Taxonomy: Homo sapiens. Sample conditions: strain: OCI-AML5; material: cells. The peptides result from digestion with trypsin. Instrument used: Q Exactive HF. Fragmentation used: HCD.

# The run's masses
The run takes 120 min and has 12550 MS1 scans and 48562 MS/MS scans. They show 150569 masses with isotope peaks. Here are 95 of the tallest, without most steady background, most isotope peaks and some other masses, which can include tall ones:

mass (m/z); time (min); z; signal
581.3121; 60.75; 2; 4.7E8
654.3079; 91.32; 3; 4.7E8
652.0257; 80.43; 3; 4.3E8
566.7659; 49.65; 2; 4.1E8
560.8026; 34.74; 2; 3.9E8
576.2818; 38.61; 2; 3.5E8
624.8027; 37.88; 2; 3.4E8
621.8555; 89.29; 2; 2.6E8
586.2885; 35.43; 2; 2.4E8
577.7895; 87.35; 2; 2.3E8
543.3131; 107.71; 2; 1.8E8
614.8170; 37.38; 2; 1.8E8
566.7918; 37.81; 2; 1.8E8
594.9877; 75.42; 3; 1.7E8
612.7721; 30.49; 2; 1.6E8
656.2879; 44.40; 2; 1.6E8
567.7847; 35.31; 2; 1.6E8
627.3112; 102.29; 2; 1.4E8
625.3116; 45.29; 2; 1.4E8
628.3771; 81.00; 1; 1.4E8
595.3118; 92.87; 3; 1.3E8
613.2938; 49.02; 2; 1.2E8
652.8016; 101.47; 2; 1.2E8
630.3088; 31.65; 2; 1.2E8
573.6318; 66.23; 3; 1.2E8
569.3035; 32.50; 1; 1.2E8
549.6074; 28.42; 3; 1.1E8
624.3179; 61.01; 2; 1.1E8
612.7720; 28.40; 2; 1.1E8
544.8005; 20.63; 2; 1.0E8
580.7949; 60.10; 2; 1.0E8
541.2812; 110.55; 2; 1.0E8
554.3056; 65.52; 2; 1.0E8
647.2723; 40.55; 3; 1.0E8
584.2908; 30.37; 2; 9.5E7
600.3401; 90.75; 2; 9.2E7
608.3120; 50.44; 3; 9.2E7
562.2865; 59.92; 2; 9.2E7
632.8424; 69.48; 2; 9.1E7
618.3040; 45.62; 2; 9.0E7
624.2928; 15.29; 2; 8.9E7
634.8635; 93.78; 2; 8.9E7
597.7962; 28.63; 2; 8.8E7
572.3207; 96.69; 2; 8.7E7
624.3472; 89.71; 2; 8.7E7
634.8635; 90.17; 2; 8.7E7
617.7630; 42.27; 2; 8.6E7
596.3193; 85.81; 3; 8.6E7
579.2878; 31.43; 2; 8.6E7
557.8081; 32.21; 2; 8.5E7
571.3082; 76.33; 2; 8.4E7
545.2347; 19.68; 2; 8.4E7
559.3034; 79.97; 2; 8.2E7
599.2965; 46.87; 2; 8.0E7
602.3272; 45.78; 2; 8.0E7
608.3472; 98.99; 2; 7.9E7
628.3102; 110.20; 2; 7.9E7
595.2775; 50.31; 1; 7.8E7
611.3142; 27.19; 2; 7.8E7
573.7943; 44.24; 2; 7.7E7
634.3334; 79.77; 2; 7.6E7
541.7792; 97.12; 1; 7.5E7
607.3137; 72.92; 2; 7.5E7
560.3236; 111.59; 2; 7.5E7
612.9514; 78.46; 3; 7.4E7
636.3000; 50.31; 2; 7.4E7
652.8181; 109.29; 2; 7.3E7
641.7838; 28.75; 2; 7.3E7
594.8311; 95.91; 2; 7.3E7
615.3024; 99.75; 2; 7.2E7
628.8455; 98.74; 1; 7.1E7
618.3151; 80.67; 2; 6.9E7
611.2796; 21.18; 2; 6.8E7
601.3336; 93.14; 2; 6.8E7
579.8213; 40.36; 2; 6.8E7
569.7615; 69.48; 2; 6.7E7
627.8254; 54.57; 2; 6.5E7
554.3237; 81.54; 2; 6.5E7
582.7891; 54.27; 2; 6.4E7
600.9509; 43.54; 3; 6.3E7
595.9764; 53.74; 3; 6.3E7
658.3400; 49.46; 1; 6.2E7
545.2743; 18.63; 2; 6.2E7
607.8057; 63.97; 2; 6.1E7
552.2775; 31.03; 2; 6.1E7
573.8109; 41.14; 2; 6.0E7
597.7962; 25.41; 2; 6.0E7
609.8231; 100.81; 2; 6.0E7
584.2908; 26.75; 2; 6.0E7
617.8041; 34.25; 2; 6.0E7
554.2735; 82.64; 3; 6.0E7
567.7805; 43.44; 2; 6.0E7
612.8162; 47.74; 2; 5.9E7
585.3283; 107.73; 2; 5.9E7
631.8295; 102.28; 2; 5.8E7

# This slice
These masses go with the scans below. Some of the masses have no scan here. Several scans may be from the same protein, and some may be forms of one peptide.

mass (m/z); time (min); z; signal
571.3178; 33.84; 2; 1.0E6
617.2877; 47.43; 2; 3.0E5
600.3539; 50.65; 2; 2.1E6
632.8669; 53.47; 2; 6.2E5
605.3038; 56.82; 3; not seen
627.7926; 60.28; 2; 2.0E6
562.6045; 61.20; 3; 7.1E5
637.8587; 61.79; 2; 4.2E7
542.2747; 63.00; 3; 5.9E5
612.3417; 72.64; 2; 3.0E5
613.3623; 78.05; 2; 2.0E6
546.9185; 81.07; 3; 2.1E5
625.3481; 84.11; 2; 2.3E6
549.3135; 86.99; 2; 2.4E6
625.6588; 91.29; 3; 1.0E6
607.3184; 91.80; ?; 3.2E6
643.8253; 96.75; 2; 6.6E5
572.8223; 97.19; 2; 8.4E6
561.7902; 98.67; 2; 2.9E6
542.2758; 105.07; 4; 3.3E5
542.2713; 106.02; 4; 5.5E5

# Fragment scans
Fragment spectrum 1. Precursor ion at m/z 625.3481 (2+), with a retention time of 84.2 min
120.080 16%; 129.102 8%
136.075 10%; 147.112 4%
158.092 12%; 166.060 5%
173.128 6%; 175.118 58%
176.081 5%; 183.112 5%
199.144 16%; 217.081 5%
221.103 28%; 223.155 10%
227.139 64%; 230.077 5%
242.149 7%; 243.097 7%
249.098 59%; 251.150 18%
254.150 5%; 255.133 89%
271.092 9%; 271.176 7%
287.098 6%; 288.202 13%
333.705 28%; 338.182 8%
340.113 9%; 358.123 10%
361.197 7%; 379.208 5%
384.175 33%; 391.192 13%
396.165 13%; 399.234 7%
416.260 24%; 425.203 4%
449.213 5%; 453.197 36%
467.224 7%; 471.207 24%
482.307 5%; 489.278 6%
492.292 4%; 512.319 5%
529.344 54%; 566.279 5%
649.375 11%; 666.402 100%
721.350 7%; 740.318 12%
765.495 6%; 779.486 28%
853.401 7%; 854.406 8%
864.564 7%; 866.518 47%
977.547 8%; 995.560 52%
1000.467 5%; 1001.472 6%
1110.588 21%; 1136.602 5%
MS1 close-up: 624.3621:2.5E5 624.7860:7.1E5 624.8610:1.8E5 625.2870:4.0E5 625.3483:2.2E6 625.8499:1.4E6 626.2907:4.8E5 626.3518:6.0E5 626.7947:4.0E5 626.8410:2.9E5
Fragment ions: 666.40 is y5, 255.13 is b2, 227.14 is a2, 175.12 is y1, 529.34 is y4, 995.56 is y8, 866.52 is y7, 453.20 is b4-H2O, 384.18 is b3, 333.71 is y5++, 779.49 is y6, 416.26 is y3, 471.21 is b4, 1110.59 is y9, 251.15 is internal IH, 288.20 is y2, 158.09 is y1-NH3, 649.38 is y5-NH3, 223.16 is internal IH-CO, 977.55 is y8-H2O, 338.18 is internal SIH, 721.35 is b6, 242.15 is internal LQ, 271.18 is y2-NH3, 467.22 is internal ESIH, 399.23 is y3-NH3, 489.28 is y8-H2O++, 379.21 is internal HLQ, 217.08 is internal ES, 566.28 is b5-H2O, 512.32 is y4-NH3, 492.29 is internal IHLQ
Best hit: [Delta:H(2)C(2)]-IDESIHLQLR
Match confidence: 90%
From: Eukaryotic translation initiation factor 3 subunit L (EIF3L, Q9Y262)

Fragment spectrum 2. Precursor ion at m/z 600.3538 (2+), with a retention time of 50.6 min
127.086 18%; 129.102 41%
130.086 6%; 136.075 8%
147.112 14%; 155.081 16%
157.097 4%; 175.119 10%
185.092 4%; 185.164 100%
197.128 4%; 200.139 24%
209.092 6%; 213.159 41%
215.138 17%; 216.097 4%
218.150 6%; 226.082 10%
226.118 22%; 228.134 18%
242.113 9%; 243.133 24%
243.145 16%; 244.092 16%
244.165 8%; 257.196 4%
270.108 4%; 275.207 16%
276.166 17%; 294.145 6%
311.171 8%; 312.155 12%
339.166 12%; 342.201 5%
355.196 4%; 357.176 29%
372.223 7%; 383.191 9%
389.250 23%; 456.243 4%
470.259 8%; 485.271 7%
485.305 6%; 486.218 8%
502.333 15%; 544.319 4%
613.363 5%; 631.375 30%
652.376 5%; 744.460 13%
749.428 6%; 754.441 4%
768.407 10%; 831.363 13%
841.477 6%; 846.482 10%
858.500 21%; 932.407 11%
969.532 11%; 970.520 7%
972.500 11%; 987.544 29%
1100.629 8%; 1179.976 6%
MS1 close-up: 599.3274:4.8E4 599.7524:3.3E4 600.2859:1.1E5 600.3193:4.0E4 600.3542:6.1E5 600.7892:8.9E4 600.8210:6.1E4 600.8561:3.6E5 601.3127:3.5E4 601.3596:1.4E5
Fragment ions: 185.16 is a2, 129.10 is y1-H2O, 213.16 is b2, 631.38 is y5, 357.18 is internal LEN, 987.54 is y8, 243.13 is internal LE, 200.14 is internal NI-CO, 389.25 is y3, 858.50 is y7, 228.13 is internal NI, 215.14 is internal LE-CO, 243.15 is internal NK, 244.09 is internal EN, 275.21 is y2, 502.33 is y4, 147.11 is y1, 744.46 is y6, 339.17 is internal LEN-H2O, 969.53 is y8-H2O, 226.08 is internal EN-H2O, 1100.63 is y9, 470.26 is internal LENI, 486.22 is internal ENIE, 372.22 is y3-NH3, 485.27 is y8-H2O++, 970.52 is y8-NH3, 130.09 is y1-NH3, 485.31 is y4-NH3, 841.48 is y7-NH3, 342.20 is b3, 613.36 is y5-H2O, 257.20 is y2-H2O, 456.24 is b4, 216.10 is internal EN-CO
Best hit: VLENIELNKK
Match confidence: 99%
From: Eukaryotic translation initiation factor 3 subunit L (EIF3L, Q9Y262)

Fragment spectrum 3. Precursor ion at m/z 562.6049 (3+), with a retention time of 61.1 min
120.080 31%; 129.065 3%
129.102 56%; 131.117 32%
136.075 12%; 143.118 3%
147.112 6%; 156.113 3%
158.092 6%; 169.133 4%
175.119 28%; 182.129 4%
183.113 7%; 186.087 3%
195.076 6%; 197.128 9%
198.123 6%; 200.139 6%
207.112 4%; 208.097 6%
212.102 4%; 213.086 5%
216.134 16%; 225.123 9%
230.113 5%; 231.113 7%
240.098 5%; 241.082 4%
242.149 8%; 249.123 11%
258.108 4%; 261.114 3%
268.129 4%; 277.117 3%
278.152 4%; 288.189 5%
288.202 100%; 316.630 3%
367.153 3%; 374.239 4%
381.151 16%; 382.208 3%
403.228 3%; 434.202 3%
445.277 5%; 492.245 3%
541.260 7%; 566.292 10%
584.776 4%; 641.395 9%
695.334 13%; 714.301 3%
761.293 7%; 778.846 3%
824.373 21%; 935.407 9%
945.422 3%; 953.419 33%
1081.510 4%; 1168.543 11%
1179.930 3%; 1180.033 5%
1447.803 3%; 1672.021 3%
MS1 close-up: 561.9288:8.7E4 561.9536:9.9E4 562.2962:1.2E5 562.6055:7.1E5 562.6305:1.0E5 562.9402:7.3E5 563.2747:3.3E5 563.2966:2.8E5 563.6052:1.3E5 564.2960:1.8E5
Fragment ions: 288.20 is y2, 953.42 is y7, 120.08 is immonium F, 175.12 is y1, 824.37 is y6, 216.13 is internal SK, 695.33 is y5, 136.08 is immonium Y, 249.12 is internal EF-CO, 1168.54 is y9, 566.29 is y4, 935.41 is y7-H2O, 225.12 is b2-NH3, 242.15 is b2, 541.26 is y8++, 198.12 is internal SK-H2O, 158.09 is y1-NH3, 230.11 is internal QE-CO, 240.10 is internal QE-H2O, 1081.51 is y8, 584.78 is y9++, 258.11 is internal QE, 277.12 is internal EF, 403.23 is y3, 492.25 is internal EFSK
Best hit: LQEFSKEEEYDIR
Match confidence: 99%
From: Tripartite motif-containing protein 16 (TRIM16, O95361) (or a close relative)
Probably mixed in: NHDHQEIAVPVANLK, 3+, precursor 562.30. Ions: 147.11 is y1, 374.24 is y3, 445.28 is y4, 641.40 is y6, 761.29 is b6, 945.42 is b8

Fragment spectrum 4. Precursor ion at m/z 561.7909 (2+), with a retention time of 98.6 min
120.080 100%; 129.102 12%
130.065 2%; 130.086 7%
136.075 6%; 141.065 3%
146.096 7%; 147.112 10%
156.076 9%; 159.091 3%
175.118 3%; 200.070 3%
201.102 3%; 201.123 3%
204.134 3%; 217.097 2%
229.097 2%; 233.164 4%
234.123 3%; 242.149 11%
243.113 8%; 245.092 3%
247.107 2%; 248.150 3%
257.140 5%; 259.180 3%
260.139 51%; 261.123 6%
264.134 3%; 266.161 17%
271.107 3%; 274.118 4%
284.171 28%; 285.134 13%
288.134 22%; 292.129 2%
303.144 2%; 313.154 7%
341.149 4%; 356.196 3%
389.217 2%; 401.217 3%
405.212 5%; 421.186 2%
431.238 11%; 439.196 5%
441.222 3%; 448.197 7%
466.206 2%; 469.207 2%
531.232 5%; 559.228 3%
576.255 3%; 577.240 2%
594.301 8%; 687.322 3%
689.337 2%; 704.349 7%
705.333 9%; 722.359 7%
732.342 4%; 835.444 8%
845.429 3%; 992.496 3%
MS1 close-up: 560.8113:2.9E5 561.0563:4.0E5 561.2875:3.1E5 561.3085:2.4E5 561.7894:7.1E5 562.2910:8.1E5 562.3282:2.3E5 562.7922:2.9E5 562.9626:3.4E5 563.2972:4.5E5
Fragment ions: 120.08 is immonium F, 260.14 is a2, 284.17 is y2, 288.13 is b2, 266.16 is y2-H2O, 285.13 is internal FH, 129.10 is y1-H2O, 431.24 is y3, 242.15 is internal IQ, 147.11 is y1, 705.33 is y5-NH3, 594.30 is y4, 835.44 is y6, 722.36 is y5, 130.09 is y1-NH3, 448.20 is internal YFH, 136.08 is immonium Y, 257.14 is internal FH-CO, 405.21 is internal IQY, 439.20 is internal QYF, 271.11 is b2-NH3, 264.13 is internal QY-CO, 576.26 is internal QYFH, 141.07 is b1, 401.22 is b3, 292.13 is internal QY, 389.22 is internal FIQ
Best hit: [Delta:H(2)C(2)]-NFIQYFHK
Match confidence: 85%
From: Eukaryotic translation initiation factor 3 subunit L (EIF3L, Q9Y262)

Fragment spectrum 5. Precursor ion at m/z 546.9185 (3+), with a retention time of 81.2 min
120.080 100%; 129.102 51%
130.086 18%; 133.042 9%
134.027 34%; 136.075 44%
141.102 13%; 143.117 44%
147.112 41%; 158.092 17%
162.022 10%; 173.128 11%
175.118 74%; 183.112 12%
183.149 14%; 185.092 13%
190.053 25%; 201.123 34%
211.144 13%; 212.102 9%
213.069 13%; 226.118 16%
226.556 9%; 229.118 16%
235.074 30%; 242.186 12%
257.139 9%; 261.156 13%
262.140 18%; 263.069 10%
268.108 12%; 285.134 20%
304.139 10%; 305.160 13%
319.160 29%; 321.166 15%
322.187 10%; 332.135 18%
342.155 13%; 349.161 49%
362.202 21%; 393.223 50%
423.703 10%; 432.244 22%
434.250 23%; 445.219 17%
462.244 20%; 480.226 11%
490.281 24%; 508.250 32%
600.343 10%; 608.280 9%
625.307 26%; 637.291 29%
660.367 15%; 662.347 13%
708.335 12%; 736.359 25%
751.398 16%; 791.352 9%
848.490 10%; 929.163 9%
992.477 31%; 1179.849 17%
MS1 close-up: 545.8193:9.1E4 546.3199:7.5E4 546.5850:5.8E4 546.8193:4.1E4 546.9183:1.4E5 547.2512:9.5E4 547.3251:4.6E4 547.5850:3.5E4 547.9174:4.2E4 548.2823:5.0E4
Fragment ions: 120.08 is immonium F, 129.10 is y1-H2O, 349.16 is b3, 136.08 is immonium Y, 147.11 is y1, 625.31 is b5, 434.25 is a4, 362.20 is y3, 462.24 is b4, 130.09 is y1-NH3, 332.14 is b3-NH3, 445.22 is b4-NH3, 321.17 is a3, 261.16 is y2, 212.10 is b2, 608.28 is b5-NH3
Best hit: [Delta:H(2)C(2)]-QGHIYMEMNFTNK
Match confidence: 85%
From: AP-2 complex subunit beta (AP2B1, P63010)

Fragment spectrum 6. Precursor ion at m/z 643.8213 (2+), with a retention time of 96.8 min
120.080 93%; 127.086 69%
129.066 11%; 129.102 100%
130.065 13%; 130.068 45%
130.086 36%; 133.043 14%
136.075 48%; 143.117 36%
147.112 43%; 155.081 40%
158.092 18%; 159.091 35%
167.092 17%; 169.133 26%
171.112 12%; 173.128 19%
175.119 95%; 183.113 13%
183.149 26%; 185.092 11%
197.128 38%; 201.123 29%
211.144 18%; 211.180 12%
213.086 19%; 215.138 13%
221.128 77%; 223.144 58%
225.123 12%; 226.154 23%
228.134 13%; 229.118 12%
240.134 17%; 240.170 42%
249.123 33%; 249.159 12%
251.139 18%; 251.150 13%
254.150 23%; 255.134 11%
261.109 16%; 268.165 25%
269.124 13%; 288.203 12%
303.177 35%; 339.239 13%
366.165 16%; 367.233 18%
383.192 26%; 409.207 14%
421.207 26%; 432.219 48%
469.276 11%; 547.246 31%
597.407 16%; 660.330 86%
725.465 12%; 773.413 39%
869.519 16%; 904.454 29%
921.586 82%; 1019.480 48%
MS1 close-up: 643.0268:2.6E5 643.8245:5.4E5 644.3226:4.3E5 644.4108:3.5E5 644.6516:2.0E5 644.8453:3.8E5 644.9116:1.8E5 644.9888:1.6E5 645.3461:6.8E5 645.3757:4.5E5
Fragment ions: 175.12 is y1, 660.33 is y5, 127.09 is a1, 432.22 is y3, 1019.48 is y8, 240.17 is a2, 155.08 is b1, 773.41 is y6, 303.18 is y2, 547.25 is y4, 904.45 is y7, 383.19 is b3, 268.17 is b2, 158.09 is y1-NH3, 251.14 is b2-NH3, 366.17 is b3-NH3
Best hit: [Delta:H(2)C(2)]-QLDMILDEQR
Match confidence: 85%
From: Protein ERGIC-53 (LMAN1, P49257)

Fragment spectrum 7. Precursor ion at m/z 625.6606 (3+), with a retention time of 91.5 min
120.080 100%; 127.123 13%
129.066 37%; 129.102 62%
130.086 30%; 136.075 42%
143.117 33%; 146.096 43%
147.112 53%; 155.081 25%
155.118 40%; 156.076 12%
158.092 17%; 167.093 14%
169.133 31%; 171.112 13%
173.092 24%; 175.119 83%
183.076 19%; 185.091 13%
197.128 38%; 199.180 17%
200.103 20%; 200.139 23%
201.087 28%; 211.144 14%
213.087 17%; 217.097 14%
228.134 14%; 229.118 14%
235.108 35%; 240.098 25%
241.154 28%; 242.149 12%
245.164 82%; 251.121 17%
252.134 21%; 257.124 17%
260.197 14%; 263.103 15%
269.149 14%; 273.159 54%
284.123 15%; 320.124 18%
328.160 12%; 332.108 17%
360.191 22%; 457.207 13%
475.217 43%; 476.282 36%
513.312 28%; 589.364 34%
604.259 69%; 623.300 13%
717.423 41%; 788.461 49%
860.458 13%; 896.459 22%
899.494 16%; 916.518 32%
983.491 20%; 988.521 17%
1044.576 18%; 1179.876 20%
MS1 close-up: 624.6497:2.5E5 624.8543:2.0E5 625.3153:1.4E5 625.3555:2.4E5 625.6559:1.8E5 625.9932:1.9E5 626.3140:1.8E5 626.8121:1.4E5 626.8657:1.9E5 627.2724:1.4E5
Fragment ions: 120.08 is immonium F, 175.12 is y1, 245.16 is a2, 604.26 is b5, 273.16 is b2, 788.46 is y7, 475.22 is b4, 717.42 is y6, 476.28 is y4, 589.36 is y5, 916.52 is y8, 360.19 is b3, 1044.58 is y9, 332.11 is internal SDE, 158.09 is y1-NH3, 899.49 is y8-NH3, 457.21 is b4-H2O, 328.16 is internal QQA
Best hit: [Delta:H(2)C(2)]-VFSDEVQQQAQLSTIR
Match confidence: 90%
From: Eukaryotic translation initiation factor 3 subunit L (EIF3L, Q9Y262)

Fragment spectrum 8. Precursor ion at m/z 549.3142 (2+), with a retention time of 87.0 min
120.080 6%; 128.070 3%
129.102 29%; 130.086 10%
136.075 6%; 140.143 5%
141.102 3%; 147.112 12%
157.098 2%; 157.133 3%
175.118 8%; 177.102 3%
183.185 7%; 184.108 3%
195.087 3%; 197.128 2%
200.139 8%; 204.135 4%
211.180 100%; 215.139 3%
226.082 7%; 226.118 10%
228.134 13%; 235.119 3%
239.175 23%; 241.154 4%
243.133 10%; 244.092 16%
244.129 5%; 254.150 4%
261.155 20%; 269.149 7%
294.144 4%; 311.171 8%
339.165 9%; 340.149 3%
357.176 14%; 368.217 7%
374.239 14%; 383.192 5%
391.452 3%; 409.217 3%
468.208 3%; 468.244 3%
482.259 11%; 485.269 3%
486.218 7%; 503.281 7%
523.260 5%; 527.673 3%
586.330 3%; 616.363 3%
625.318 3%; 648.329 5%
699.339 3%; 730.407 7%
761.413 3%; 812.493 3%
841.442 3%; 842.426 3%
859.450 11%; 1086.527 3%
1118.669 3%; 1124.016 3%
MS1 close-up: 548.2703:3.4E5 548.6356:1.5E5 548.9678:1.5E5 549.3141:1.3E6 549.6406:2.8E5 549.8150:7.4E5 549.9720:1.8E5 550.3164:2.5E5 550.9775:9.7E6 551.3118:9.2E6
Fragment ions: 211.18 is a2, 129.10 is y1-H2O, 239.18 is b2, 261.16 is y2, 244.09 is internal EN, 357.18 is internal LEN, 374.24 is y3, 228.13 is internal NI, 147.11 is y1, 482.26 is b4, 859.45 is y7, 243.13 is internal LE, 130.09 is y1-NH3, 339.17 is internal LEN-H2O, 200.14 is internal NI-CO, 730.41 is y6, 226.08 is internal EN-H2O, 486.22 is internal ENIE, 368.22 is b3, 503.28 is y4, 244.13 is y2-NH3, 485.27 is y4-H2O, 616.36 is y5, 841.44 is y7-H2O, 215.14 is internal LE-CO, 842.43 is y7-NH3
Best hit: [Delta:H(2)C(2)]-VLENIELNK
Match confidence: 85%
From: Eukaryotic translation initiation factor 3 subunit L (EIF3L, Q9Y262)

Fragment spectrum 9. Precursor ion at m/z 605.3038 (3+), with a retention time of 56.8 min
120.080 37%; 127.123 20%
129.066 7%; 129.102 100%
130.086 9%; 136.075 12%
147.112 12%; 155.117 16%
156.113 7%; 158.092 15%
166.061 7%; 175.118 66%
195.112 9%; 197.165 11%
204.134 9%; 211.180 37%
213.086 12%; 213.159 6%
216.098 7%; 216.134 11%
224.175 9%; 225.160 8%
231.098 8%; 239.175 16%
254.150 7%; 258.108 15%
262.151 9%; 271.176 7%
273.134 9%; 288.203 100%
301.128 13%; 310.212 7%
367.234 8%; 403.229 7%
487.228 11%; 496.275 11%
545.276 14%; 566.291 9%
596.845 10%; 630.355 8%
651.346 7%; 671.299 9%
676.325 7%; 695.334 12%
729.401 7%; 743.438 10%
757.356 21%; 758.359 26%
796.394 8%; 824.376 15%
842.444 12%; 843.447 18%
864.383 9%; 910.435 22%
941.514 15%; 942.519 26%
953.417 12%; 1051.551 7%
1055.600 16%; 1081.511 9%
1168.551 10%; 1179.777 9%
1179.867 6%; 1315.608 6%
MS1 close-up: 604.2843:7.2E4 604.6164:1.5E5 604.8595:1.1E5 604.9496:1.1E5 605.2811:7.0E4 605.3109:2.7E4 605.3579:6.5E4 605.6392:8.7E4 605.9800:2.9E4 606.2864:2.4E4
Against scan 3, the neutral mass is about 128.10 Da heavier. The peaks in common include scan 3's y2, y3, y4, y5, y6, y7, y8 and y9.
Fragment ions: 288.20 is y2, 175.12 is y1, 120.08 is immonium F, 824.38 is y6, 158.09 is y1-NH3, 136.08 is immonium Y, 953.42 is y7, 695.33 is y5, 1168.55 is y9, 566.29 is y4, 224.18 is b2-H2O, 1081.51 is y8, 225.16 is b2-NH3, 271.18 is y2-NH3, 403.23 is y3, 1315.61 is y10
Best hit: KLQEFSKEEEYDIR
Match confidence: 99%
From: Tripartite motif-containing protein 16 (TRIM16, O95361) (or a close relative)

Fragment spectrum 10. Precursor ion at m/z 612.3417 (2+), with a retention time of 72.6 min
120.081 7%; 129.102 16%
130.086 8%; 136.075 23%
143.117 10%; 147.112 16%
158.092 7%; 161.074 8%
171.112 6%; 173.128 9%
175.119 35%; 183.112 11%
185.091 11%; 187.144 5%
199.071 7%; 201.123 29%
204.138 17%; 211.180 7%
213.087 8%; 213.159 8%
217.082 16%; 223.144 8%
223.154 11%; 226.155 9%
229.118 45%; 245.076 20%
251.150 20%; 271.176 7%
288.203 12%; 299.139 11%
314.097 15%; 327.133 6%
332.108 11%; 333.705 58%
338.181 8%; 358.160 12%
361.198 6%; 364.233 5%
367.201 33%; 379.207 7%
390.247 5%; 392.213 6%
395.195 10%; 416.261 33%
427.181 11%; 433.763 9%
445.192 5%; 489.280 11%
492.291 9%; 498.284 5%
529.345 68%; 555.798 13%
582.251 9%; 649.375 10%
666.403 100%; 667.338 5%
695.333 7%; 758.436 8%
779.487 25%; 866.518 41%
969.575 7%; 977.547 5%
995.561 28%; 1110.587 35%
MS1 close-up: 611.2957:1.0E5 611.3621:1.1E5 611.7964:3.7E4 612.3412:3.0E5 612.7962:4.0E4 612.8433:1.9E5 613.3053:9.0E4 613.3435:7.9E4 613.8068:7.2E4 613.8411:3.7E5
Against scan 1, this peptide measures about 26.01 Da lighter. The peaks in common include that scan's y3, y4, y5, y5++, y6, y7, y8 and y9. Shifted by that mass: that scan's b2 to 229.12, b3 to 358.16, b4 to 445.19, b6 to 695.33.
Fragment ions: 666.40 is y5, 529.35 is y4, 333.71 is y5++, 229.12 is b2, 866.52 is y7, 1110.59 is y9, 175.12 is y1, 416.26 is y3, 201.12 is a2, 995.56 is y8, 779.49 is y6, 245.08 is internal DE, 251.15 is internal IH, 217.08 is internal ES, 314.10 is internal DES-H2O, 555.80 is y9++, 358.16 is b3, 288.20 is y2, 489.28 is y8-H2O++, 332.11 is internal DES, 427.18 is b4-H2O, 223.15 is internal IH-CO, 649.38 is y5-NH3, 433.76 is y7++, 492.29 is internal IHLQ, 338.18 is internal SIH, 379.21 is internal HLQ, 199.07 is internal ES-H2O, 695.33 is b6, 271.18 is y2-NH3, 158.09 is y1-NH3, 390.25 is y6++, 667.34 is a6, 498.28 is y8++, 977.55 is y8-H2O, 445.19 is b4, 364.23 is internal IHL
Best hit: IDESIHLQLR
Match confidence: 99%
From: Eukaryotic translation initiation factor 3 subunit L (EIF3L, Q9Y262)

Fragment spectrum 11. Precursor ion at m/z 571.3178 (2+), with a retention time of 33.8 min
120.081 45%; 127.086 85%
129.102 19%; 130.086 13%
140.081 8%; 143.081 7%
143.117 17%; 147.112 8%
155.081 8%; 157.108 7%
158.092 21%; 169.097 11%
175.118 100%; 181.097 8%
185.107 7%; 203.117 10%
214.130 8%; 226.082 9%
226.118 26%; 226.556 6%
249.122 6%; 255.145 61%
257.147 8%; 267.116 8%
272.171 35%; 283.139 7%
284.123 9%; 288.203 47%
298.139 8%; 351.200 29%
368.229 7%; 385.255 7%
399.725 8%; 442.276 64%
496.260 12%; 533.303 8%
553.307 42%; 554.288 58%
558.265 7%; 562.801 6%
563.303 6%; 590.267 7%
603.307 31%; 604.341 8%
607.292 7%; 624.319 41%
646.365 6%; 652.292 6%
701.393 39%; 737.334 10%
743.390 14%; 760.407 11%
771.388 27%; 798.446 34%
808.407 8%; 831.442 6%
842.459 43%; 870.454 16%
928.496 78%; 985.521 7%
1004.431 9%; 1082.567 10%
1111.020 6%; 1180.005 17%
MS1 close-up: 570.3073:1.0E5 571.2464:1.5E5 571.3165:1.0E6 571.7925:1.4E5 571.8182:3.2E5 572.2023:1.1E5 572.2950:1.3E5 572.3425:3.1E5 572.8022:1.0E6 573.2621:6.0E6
Fragment ions: 175.12 is y1, 928.50 is y8, 255.15 is y2-NH3, 120.08 is immonium F, 842.46 is a7, 624.32 is b5, 272.17 is y2, 771.39 is b6, 158.09 is y1-NH3, 870.45 is b7, 743.39 is a6, 496.26 is b4, 760.41 is y6, 214.13 is b1, 607.29 is b5-NH3, 558.27 is internal PANQF, 283.14 is internal PAN, 157.11 is y1-H2O, 831.44 is y7, 563.30 is precursor-NH3++ isotope, 562.80 is precursor-NH3++, 646.37 is y5
Best hit: [Carbamidomethyl]-RPANQFVPR
Match confidence: 85%
From: Casein kinase II subunit beta (CSNK2B, P67870)

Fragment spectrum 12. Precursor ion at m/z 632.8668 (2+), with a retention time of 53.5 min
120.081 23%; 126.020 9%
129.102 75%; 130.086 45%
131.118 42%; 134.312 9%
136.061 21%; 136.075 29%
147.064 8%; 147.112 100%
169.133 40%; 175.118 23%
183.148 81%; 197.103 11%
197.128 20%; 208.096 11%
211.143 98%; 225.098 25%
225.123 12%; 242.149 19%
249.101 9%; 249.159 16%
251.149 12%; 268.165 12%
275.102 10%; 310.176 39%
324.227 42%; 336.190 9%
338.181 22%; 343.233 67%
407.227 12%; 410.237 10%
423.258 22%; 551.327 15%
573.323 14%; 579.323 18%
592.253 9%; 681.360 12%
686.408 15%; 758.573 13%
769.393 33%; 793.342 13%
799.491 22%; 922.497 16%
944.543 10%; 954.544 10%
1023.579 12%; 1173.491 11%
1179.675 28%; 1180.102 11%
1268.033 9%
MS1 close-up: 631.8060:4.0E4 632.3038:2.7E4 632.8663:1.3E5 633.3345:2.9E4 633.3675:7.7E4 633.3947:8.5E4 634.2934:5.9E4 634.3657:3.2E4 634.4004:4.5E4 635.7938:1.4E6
Fragment ions: 147.11 is y1, 129.10 is y1-H2O, 343.23 is y3, 130.09 is y1-NH3, 799.49 is y7, 338.18 is internal SHL, 242.15 is b2, 579.32 is b5, 922.50 is b8, 686.41 is y6, 551.33 is a5, 573.32 is y5, 1023.58 is y9, 225.12 is b2-NH3
Best hit: LQSHLLTEPVK
Match confidence: 99%
From: Tripartite motif-containing protein 16 (TRIM16, O95361)

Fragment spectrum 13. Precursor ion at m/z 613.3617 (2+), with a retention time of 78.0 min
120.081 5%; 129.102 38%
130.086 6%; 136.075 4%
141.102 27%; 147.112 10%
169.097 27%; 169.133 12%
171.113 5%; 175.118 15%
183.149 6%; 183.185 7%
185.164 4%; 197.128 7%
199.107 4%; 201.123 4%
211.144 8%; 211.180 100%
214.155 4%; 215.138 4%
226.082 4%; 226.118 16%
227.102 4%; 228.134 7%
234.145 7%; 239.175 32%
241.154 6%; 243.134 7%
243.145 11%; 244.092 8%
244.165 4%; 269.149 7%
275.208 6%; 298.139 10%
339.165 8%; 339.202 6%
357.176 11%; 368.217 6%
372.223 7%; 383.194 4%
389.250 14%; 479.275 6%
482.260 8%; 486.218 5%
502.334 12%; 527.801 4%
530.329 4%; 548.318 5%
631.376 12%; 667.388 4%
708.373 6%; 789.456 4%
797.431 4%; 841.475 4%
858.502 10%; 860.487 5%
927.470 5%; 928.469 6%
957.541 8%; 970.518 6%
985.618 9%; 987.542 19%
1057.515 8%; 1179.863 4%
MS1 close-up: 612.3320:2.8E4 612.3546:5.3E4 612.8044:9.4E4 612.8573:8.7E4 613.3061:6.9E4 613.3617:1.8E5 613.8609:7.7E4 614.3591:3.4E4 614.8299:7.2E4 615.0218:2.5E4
Compared with scan 2, the neutral mass is about 26.02 Da heavier. Recurring here: that scan's y1, y2, y3, y4, y5, y7 and y8. Moved by the same mass: that scan's b2 to 239.18, b3 to 368.22, b4 to 482.26.
Fragment ions: 211.18 is a2, 129.10 is y1-H2O, 239.18 is b2, 987.54 is y8, 389.25 is y3, 631.38 is y5, 502.33 is y4, 357.18 is internal LEN, 858.50 is y7, 147.11 is y1, 482.26 is b4, 339.17 is internal LEN-H2O, 372.22 is y3-NH3, 130.09 is y1-NH3, 368.22 is b3, 275.21 is y2, 970.52 is y8-NH3, 486.22 is internal ENIE, 841.48 is y7-NH3
Best hit: [Delta:H(2)C(2)]-VLENIELNKK
Match confidence: 85%
From: Eukaryotic translation initiation factor 3 subunit L (EIF3L, Q9Y262)

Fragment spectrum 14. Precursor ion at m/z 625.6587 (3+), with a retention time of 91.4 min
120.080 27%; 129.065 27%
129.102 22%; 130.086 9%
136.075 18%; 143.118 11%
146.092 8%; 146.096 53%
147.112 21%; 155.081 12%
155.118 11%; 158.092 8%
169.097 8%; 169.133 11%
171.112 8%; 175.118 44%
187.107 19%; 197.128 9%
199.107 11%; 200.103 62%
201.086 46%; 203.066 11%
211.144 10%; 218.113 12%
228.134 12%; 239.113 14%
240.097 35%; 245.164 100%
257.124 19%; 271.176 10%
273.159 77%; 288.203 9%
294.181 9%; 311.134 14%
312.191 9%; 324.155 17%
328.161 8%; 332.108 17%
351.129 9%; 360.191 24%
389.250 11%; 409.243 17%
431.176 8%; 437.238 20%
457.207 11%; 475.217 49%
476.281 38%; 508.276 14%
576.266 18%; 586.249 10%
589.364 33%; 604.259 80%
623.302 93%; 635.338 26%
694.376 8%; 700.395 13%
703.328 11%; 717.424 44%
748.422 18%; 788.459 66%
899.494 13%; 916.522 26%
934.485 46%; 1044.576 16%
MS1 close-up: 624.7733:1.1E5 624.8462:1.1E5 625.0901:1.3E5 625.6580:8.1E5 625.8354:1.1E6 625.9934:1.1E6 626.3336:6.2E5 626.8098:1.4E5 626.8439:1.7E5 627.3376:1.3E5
Same precursor as scan 7 and at about the same time. Recurring here: that scan's b5, y1, y4, y5, y6, y7, y8 and y9.
Fragment ions: 245.16 is a2, 604.26 is b5, 273.16 is b2, 788.46 is y7, 200.10 is internal QA, 475.22 is b4, 175.12 is y1, 717.42 is y6, 476.28 is y4, 589.36 is y5, 120.08 is immonium F, 916.52 is y8, 360.19 is b3, 257.12 is internal QQ, 576.27 is a5, 332.11 is internal SDE, 1044.58 is y9, 700.40 is y6-NH3, 899.49 is y8-NH3, 228.13 is internal VQ, 457.21 is b4-H2O, 203.07 is internal SD, 389.25 is y3, 703.33 is b6, 271.18 is y2-NH3, 586.25 is b5-H2O, 288.20 is y2, 328.16 is internal QQA, 431.18 is internal SDEV, 158.09 is y1-NH3
Best hit: [Delta:H(2)C(2)]-VFSDEVQQQAQLSTIR
Match confidence: 90%
From: Eukaryotic translation initiation factor 3 subunit L (EIF3L, Q9Y262)

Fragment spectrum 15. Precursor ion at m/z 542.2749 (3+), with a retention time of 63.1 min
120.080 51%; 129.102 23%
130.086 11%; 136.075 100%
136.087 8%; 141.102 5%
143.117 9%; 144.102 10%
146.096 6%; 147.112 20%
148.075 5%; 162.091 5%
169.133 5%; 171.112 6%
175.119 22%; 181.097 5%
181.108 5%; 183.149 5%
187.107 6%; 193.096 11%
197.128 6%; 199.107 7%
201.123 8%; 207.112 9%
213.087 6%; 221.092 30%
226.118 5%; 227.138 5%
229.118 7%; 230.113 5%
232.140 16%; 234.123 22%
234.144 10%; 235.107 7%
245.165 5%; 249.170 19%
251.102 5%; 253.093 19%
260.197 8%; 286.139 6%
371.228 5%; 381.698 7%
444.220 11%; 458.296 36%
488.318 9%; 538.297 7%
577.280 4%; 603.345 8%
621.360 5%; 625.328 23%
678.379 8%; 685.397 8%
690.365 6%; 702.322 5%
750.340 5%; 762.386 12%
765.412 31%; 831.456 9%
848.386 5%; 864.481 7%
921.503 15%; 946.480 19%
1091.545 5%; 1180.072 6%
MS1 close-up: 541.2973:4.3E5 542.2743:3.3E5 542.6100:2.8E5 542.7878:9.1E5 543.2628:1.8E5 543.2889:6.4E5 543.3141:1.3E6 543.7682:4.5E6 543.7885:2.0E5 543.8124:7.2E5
Fragment ions: 136.08 is immonium Y, 625.33 is y5, 175.12 is y1, 249.17 is a2, 762.39 is y6, 538.30 is y4, 381.70 is y6++, 750.34 is b6, 1091.55 is y9
Best hit: [Delta:H(2)C(2)]-IHQESELHSYLSR
Match confidence: 50%
From: E3 ubiquitin-protein ligase CHIP (STUB1, Q9UNE7), if the peptide is right

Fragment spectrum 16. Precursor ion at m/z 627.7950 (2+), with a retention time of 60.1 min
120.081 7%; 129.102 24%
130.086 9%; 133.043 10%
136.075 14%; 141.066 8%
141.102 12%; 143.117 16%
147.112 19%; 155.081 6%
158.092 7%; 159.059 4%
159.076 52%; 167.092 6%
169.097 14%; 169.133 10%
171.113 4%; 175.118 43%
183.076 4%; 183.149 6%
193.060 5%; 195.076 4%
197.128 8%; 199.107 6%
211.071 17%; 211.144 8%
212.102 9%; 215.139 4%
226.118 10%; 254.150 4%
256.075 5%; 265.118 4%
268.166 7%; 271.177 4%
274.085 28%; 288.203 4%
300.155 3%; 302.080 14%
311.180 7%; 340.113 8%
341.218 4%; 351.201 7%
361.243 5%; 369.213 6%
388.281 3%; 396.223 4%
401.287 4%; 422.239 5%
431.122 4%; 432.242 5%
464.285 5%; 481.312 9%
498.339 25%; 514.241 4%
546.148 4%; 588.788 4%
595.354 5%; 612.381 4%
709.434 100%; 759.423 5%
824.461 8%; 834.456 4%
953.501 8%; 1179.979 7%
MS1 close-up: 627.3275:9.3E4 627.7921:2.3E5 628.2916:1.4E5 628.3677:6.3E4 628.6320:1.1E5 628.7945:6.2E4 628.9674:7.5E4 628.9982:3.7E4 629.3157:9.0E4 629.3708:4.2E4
Fragment ions: 709.43 is y6, 175.12 is y1, 274.09 is a2, 498.34 is y4, 302.08 is b2, 133.04 is immonium C(cam), 212.10 is internal PN, 481.31 is y4-NH3, 953.50 is y8, 824.46 is y7, 211.14 is internal PL, 158.09 is y1-NH3, 183.15 is internal PL-CO, 595.35 is y5-NH3, 422.24 is internal PNPL, 431.12 is b3, 612.38 is y5, 288.20 is y2, 271.18 is y2-NH3, 401.29 is y3, 546.15 is b4
Best hit: [Delta:H(2)C(2)]-DC[Carbamidomethyl]EDPNPLIR
Match confidence: 90%
From: AP-2 complex subunit beta (AP2B1, P63010) (or a close relative)

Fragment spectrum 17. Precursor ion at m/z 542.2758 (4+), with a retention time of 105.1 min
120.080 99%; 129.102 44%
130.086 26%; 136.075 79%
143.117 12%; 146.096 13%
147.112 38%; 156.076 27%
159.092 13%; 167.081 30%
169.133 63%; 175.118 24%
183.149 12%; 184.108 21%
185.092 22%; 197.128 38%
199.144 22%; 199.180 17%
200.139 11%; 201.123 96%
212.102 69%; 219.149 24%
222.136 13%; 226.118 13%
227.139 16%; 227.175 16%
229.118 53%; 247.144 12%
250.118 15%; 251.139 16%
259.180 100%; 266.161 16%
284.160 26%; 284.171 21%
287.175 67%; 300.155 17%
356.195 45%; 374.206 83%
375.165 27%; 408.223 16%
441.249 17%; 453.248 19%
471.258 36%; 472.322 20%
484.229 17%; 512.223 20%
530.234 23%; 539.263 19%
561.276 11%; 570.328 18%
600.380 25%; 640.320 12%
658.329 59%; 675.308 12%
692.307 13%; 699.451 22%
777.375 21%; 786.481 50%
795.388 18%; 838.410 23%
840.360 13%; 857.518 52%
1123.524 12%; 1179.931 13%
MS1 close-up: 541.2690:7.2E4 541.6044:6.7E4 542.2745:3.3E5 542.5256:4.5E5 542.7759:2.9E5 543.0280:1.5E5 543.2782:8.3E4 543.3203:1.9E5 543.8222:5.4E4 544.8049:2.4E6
Fragment ions: 259.18 is a2, 120.08 is immonium F, 374.21 is b3, 136.08 is immonium Y, 287.18 is b2, 658.33 is y5, 356.20 is b3-H2O, 129.10 is y1-H2O, 147.11 is y1, 471.26 is b4, 375.17 is internal PNY, 130.09 is y1-NH3, 284.16 is internal SPV, 284.17 is y2, 512.22 is internal HPNY, 453.25 is b4-H2O, 570.33 is b5, 795.39 is y6, 266.16 is y2-H2O, 146.10 is a1, 692.31 is y11-NH3++, 1123.52 is y9, 561.28 is y4
Best hit: [Delta:H(2)C(2)]-FLSPVVPNYDNVHPNYHK
Match confidence: 90%
From: Eukaryotic translation initiation factor 3 subunit L (EIF3L, Q9Y262)

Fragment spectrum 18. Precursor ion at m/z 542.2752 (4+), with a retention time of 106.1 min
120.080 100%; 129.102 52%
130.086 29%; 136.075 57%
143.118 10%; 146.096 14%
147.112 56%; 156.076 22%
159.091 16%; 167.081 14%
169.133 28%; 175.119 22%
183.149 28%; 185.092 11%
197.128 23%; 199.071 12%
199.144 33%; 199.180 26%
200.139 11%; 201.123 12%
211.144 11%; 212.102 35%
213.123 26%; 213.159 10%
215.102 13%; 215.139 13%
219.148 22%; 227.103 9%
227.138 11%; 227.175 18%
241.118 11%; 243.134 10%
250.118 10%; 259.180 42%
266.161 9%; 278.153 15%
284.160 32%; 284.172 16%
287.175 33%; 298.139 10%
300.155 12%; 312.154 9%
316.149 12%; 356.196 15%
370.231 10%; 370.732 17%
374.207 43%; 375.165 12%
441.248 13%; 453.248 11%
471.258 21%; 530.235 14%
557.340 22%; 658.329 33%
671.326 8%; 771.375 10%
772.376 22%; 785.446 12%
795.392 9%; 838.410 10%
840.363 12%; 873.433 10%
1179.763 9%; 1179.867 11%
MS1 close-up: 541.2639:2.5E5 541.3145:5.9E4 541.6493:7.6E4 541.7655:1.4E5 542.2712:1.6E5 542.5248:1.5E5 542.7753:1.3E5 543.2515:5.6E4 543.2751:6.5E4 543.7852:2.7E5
Fragment ions: 120.08 is immonium F, 136.08 is immonium Y, 147.11 is y1, 129.10 is y1-H2O, 374.21 is b3, 259.18 is a2, 658.33 is y5, 287.18 is b2, 284.16 is internal SPV, 130.09 is y1-NH3, 471.26 is b4, 284.17 is y2, 356.20 is b3-H2O, 146.10 is a1, 375.17 is internal PNY, 453.25 is b4-H2O, 266.16 is y2-H2O, 795.39 is y6
Best hit: [Delta:H(2)C(2)]-FLSPVVPNYDNVHPNYHK
Match confidence: 40%
From: Eukaryotic translation initiation factor 3 subunit L (EIF3L, Q9Y262), if the peptide is right

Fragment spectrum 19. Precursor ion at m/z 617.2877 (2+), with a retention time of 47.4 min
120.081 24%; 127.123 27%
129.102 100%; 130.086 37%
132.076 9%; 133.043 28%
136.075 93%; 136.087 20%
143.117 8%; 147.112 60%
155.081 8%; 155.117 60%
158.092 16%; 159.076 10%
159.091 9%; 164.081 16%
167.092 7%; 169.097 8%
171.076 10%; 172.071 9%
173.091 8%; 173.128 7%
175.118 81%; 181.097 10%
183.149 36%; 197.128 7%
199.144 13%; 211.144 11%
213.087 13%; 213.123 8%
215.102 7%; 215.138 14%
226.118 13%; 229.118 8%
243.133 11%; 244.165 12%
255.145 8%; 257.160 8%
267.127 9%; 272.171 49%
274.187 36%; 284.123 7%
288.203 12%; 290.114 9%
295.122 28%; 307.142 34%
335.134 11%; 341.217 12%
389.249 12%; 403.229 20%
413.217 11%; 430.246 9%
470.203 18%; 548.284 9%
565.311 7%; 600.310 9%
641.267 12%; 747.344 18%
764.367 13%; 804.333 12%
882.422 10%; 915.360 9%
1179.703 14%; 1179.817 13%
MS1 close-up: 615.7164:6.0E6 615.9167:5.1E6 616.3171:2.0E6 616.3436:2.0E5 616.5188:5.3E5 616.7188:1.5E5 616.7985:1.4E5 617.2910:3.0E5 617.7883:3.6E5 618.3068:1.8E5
Fragment ions: 129.10 is y1-H2O, 136.08 is immonium Y, 147.11 is y1, 155.12 is b1, 130.09 is y1-NH3, 274.19 is a2, 307.14 is y2, 133.04 is immonium C(cam), 127.12 is a1, 120.08 is immonium F, 470.20 is y3, 747.34 is b6-NH3, 764.37 is b6, 641.27 is y5, 804.33 is y6, 335.13 is internal YGN, 413.22 is b3-NH3, 290.11 is y2-NH3, 915.36 is y7-NH3, 430.25 is b3
Best hit: [Delta:H(2)C(2)]-KFQYGNYC[Carbamidomethyl]K
Match confidence: 85%
From: 7SK snRNA methylphosphate capping enzyme (MEPCE, Q7L2J0)

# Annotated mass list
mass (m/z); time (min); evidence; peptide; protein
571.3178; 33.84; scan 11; [Carbamidomethyl]-RPANQFVPR; CSNK2B
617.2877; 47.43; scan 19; [Delta:H(2)C(2)]-KFQYGNYC[Carbamidomethyl]K; MEPCE
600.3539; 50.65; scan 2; VLENIELNKK; EIF3L
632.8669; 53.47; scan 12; LQSHLLTEPVK; TRIM16
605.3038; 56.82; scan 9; KLQEFSKEEEYDIR; TRIM16 (or a close relative)
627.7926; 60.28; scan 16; [Delta:H(2)C(2)]-DC[Carbamidomethyl]EDPNPLIR; AP2B1 (or a close relative)
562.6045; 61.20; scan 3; LQEFSKEEEYDIR; TRIM16 (or a close relative)
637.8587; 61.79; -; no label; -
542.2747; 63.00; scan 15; [Delta:H(2)C(2)]-IHQESELHSYLSR (only a guess); STUB1, if the peptide is right
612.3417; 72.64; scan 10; IDESIHLQLR; EIF3L
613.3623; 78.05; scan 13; [Delta:H(2)C(2)]-VLENIELNKK; EIF3L
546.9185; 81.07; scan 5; [Delta:H(2)C(2)]-QGHIYMEMNFTNK; AP2B1
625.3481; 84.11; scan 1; [Delta:H(2)C(2)]-IDESIHLQLR; EIF3L
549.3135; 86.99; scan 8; [Delta:H(2)C(2)]-VLENIELNK; EIF3L
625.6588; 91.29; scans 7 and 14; [Delta:H(2)C(2)]-VFSDEVQQQAQLSTIR; EIF3L
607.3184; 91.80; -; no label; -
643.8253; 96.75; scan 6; [Delta:H(2)C(2)]-QLDMILDEQR; LMAN1
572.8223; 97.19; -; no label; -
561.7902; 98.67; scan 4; [Delta:H(2)C(2)]-NFIQYFHK; EIF3L
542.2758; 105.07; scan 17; [Delta:H(2)C(2)]-FLSPVVPNYDNVHPNYHK; EIF3L
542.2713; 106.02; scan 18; [Delta:H(2)C(2)]-FLSPVVPNYDNVHPNYHK (only a guess); EIF3L, if the peptide is right

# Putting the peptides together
- Scans 1, 2, 4, 7, 8, 10, 13, 14 and 17: 6 peptides of Eukaryotic translation initiation factor 3 subunit L (EIF3L, Q9Y262). These scans cover residues 54-61, 293-302, 382-391, 420-437 and 446-461 of its 564 residues. Scan 18 may belong here too.
- Scans 3, 9 and 12: 3 peptides of Tripartite motif-containing protein 16 (TRIM16, O95361). These scans cover residues 114-124 and 331-344 of its 564 residues. 2 of the peptides could also come from a close relative.
- Scans 5 and 16: 2 peptides of AP-2 complex subunit beta (AP2B1, P63010). These scans cover residues 94-103 and 733-745 of its 937 residues. 1 of the peptides could also come from a close relative.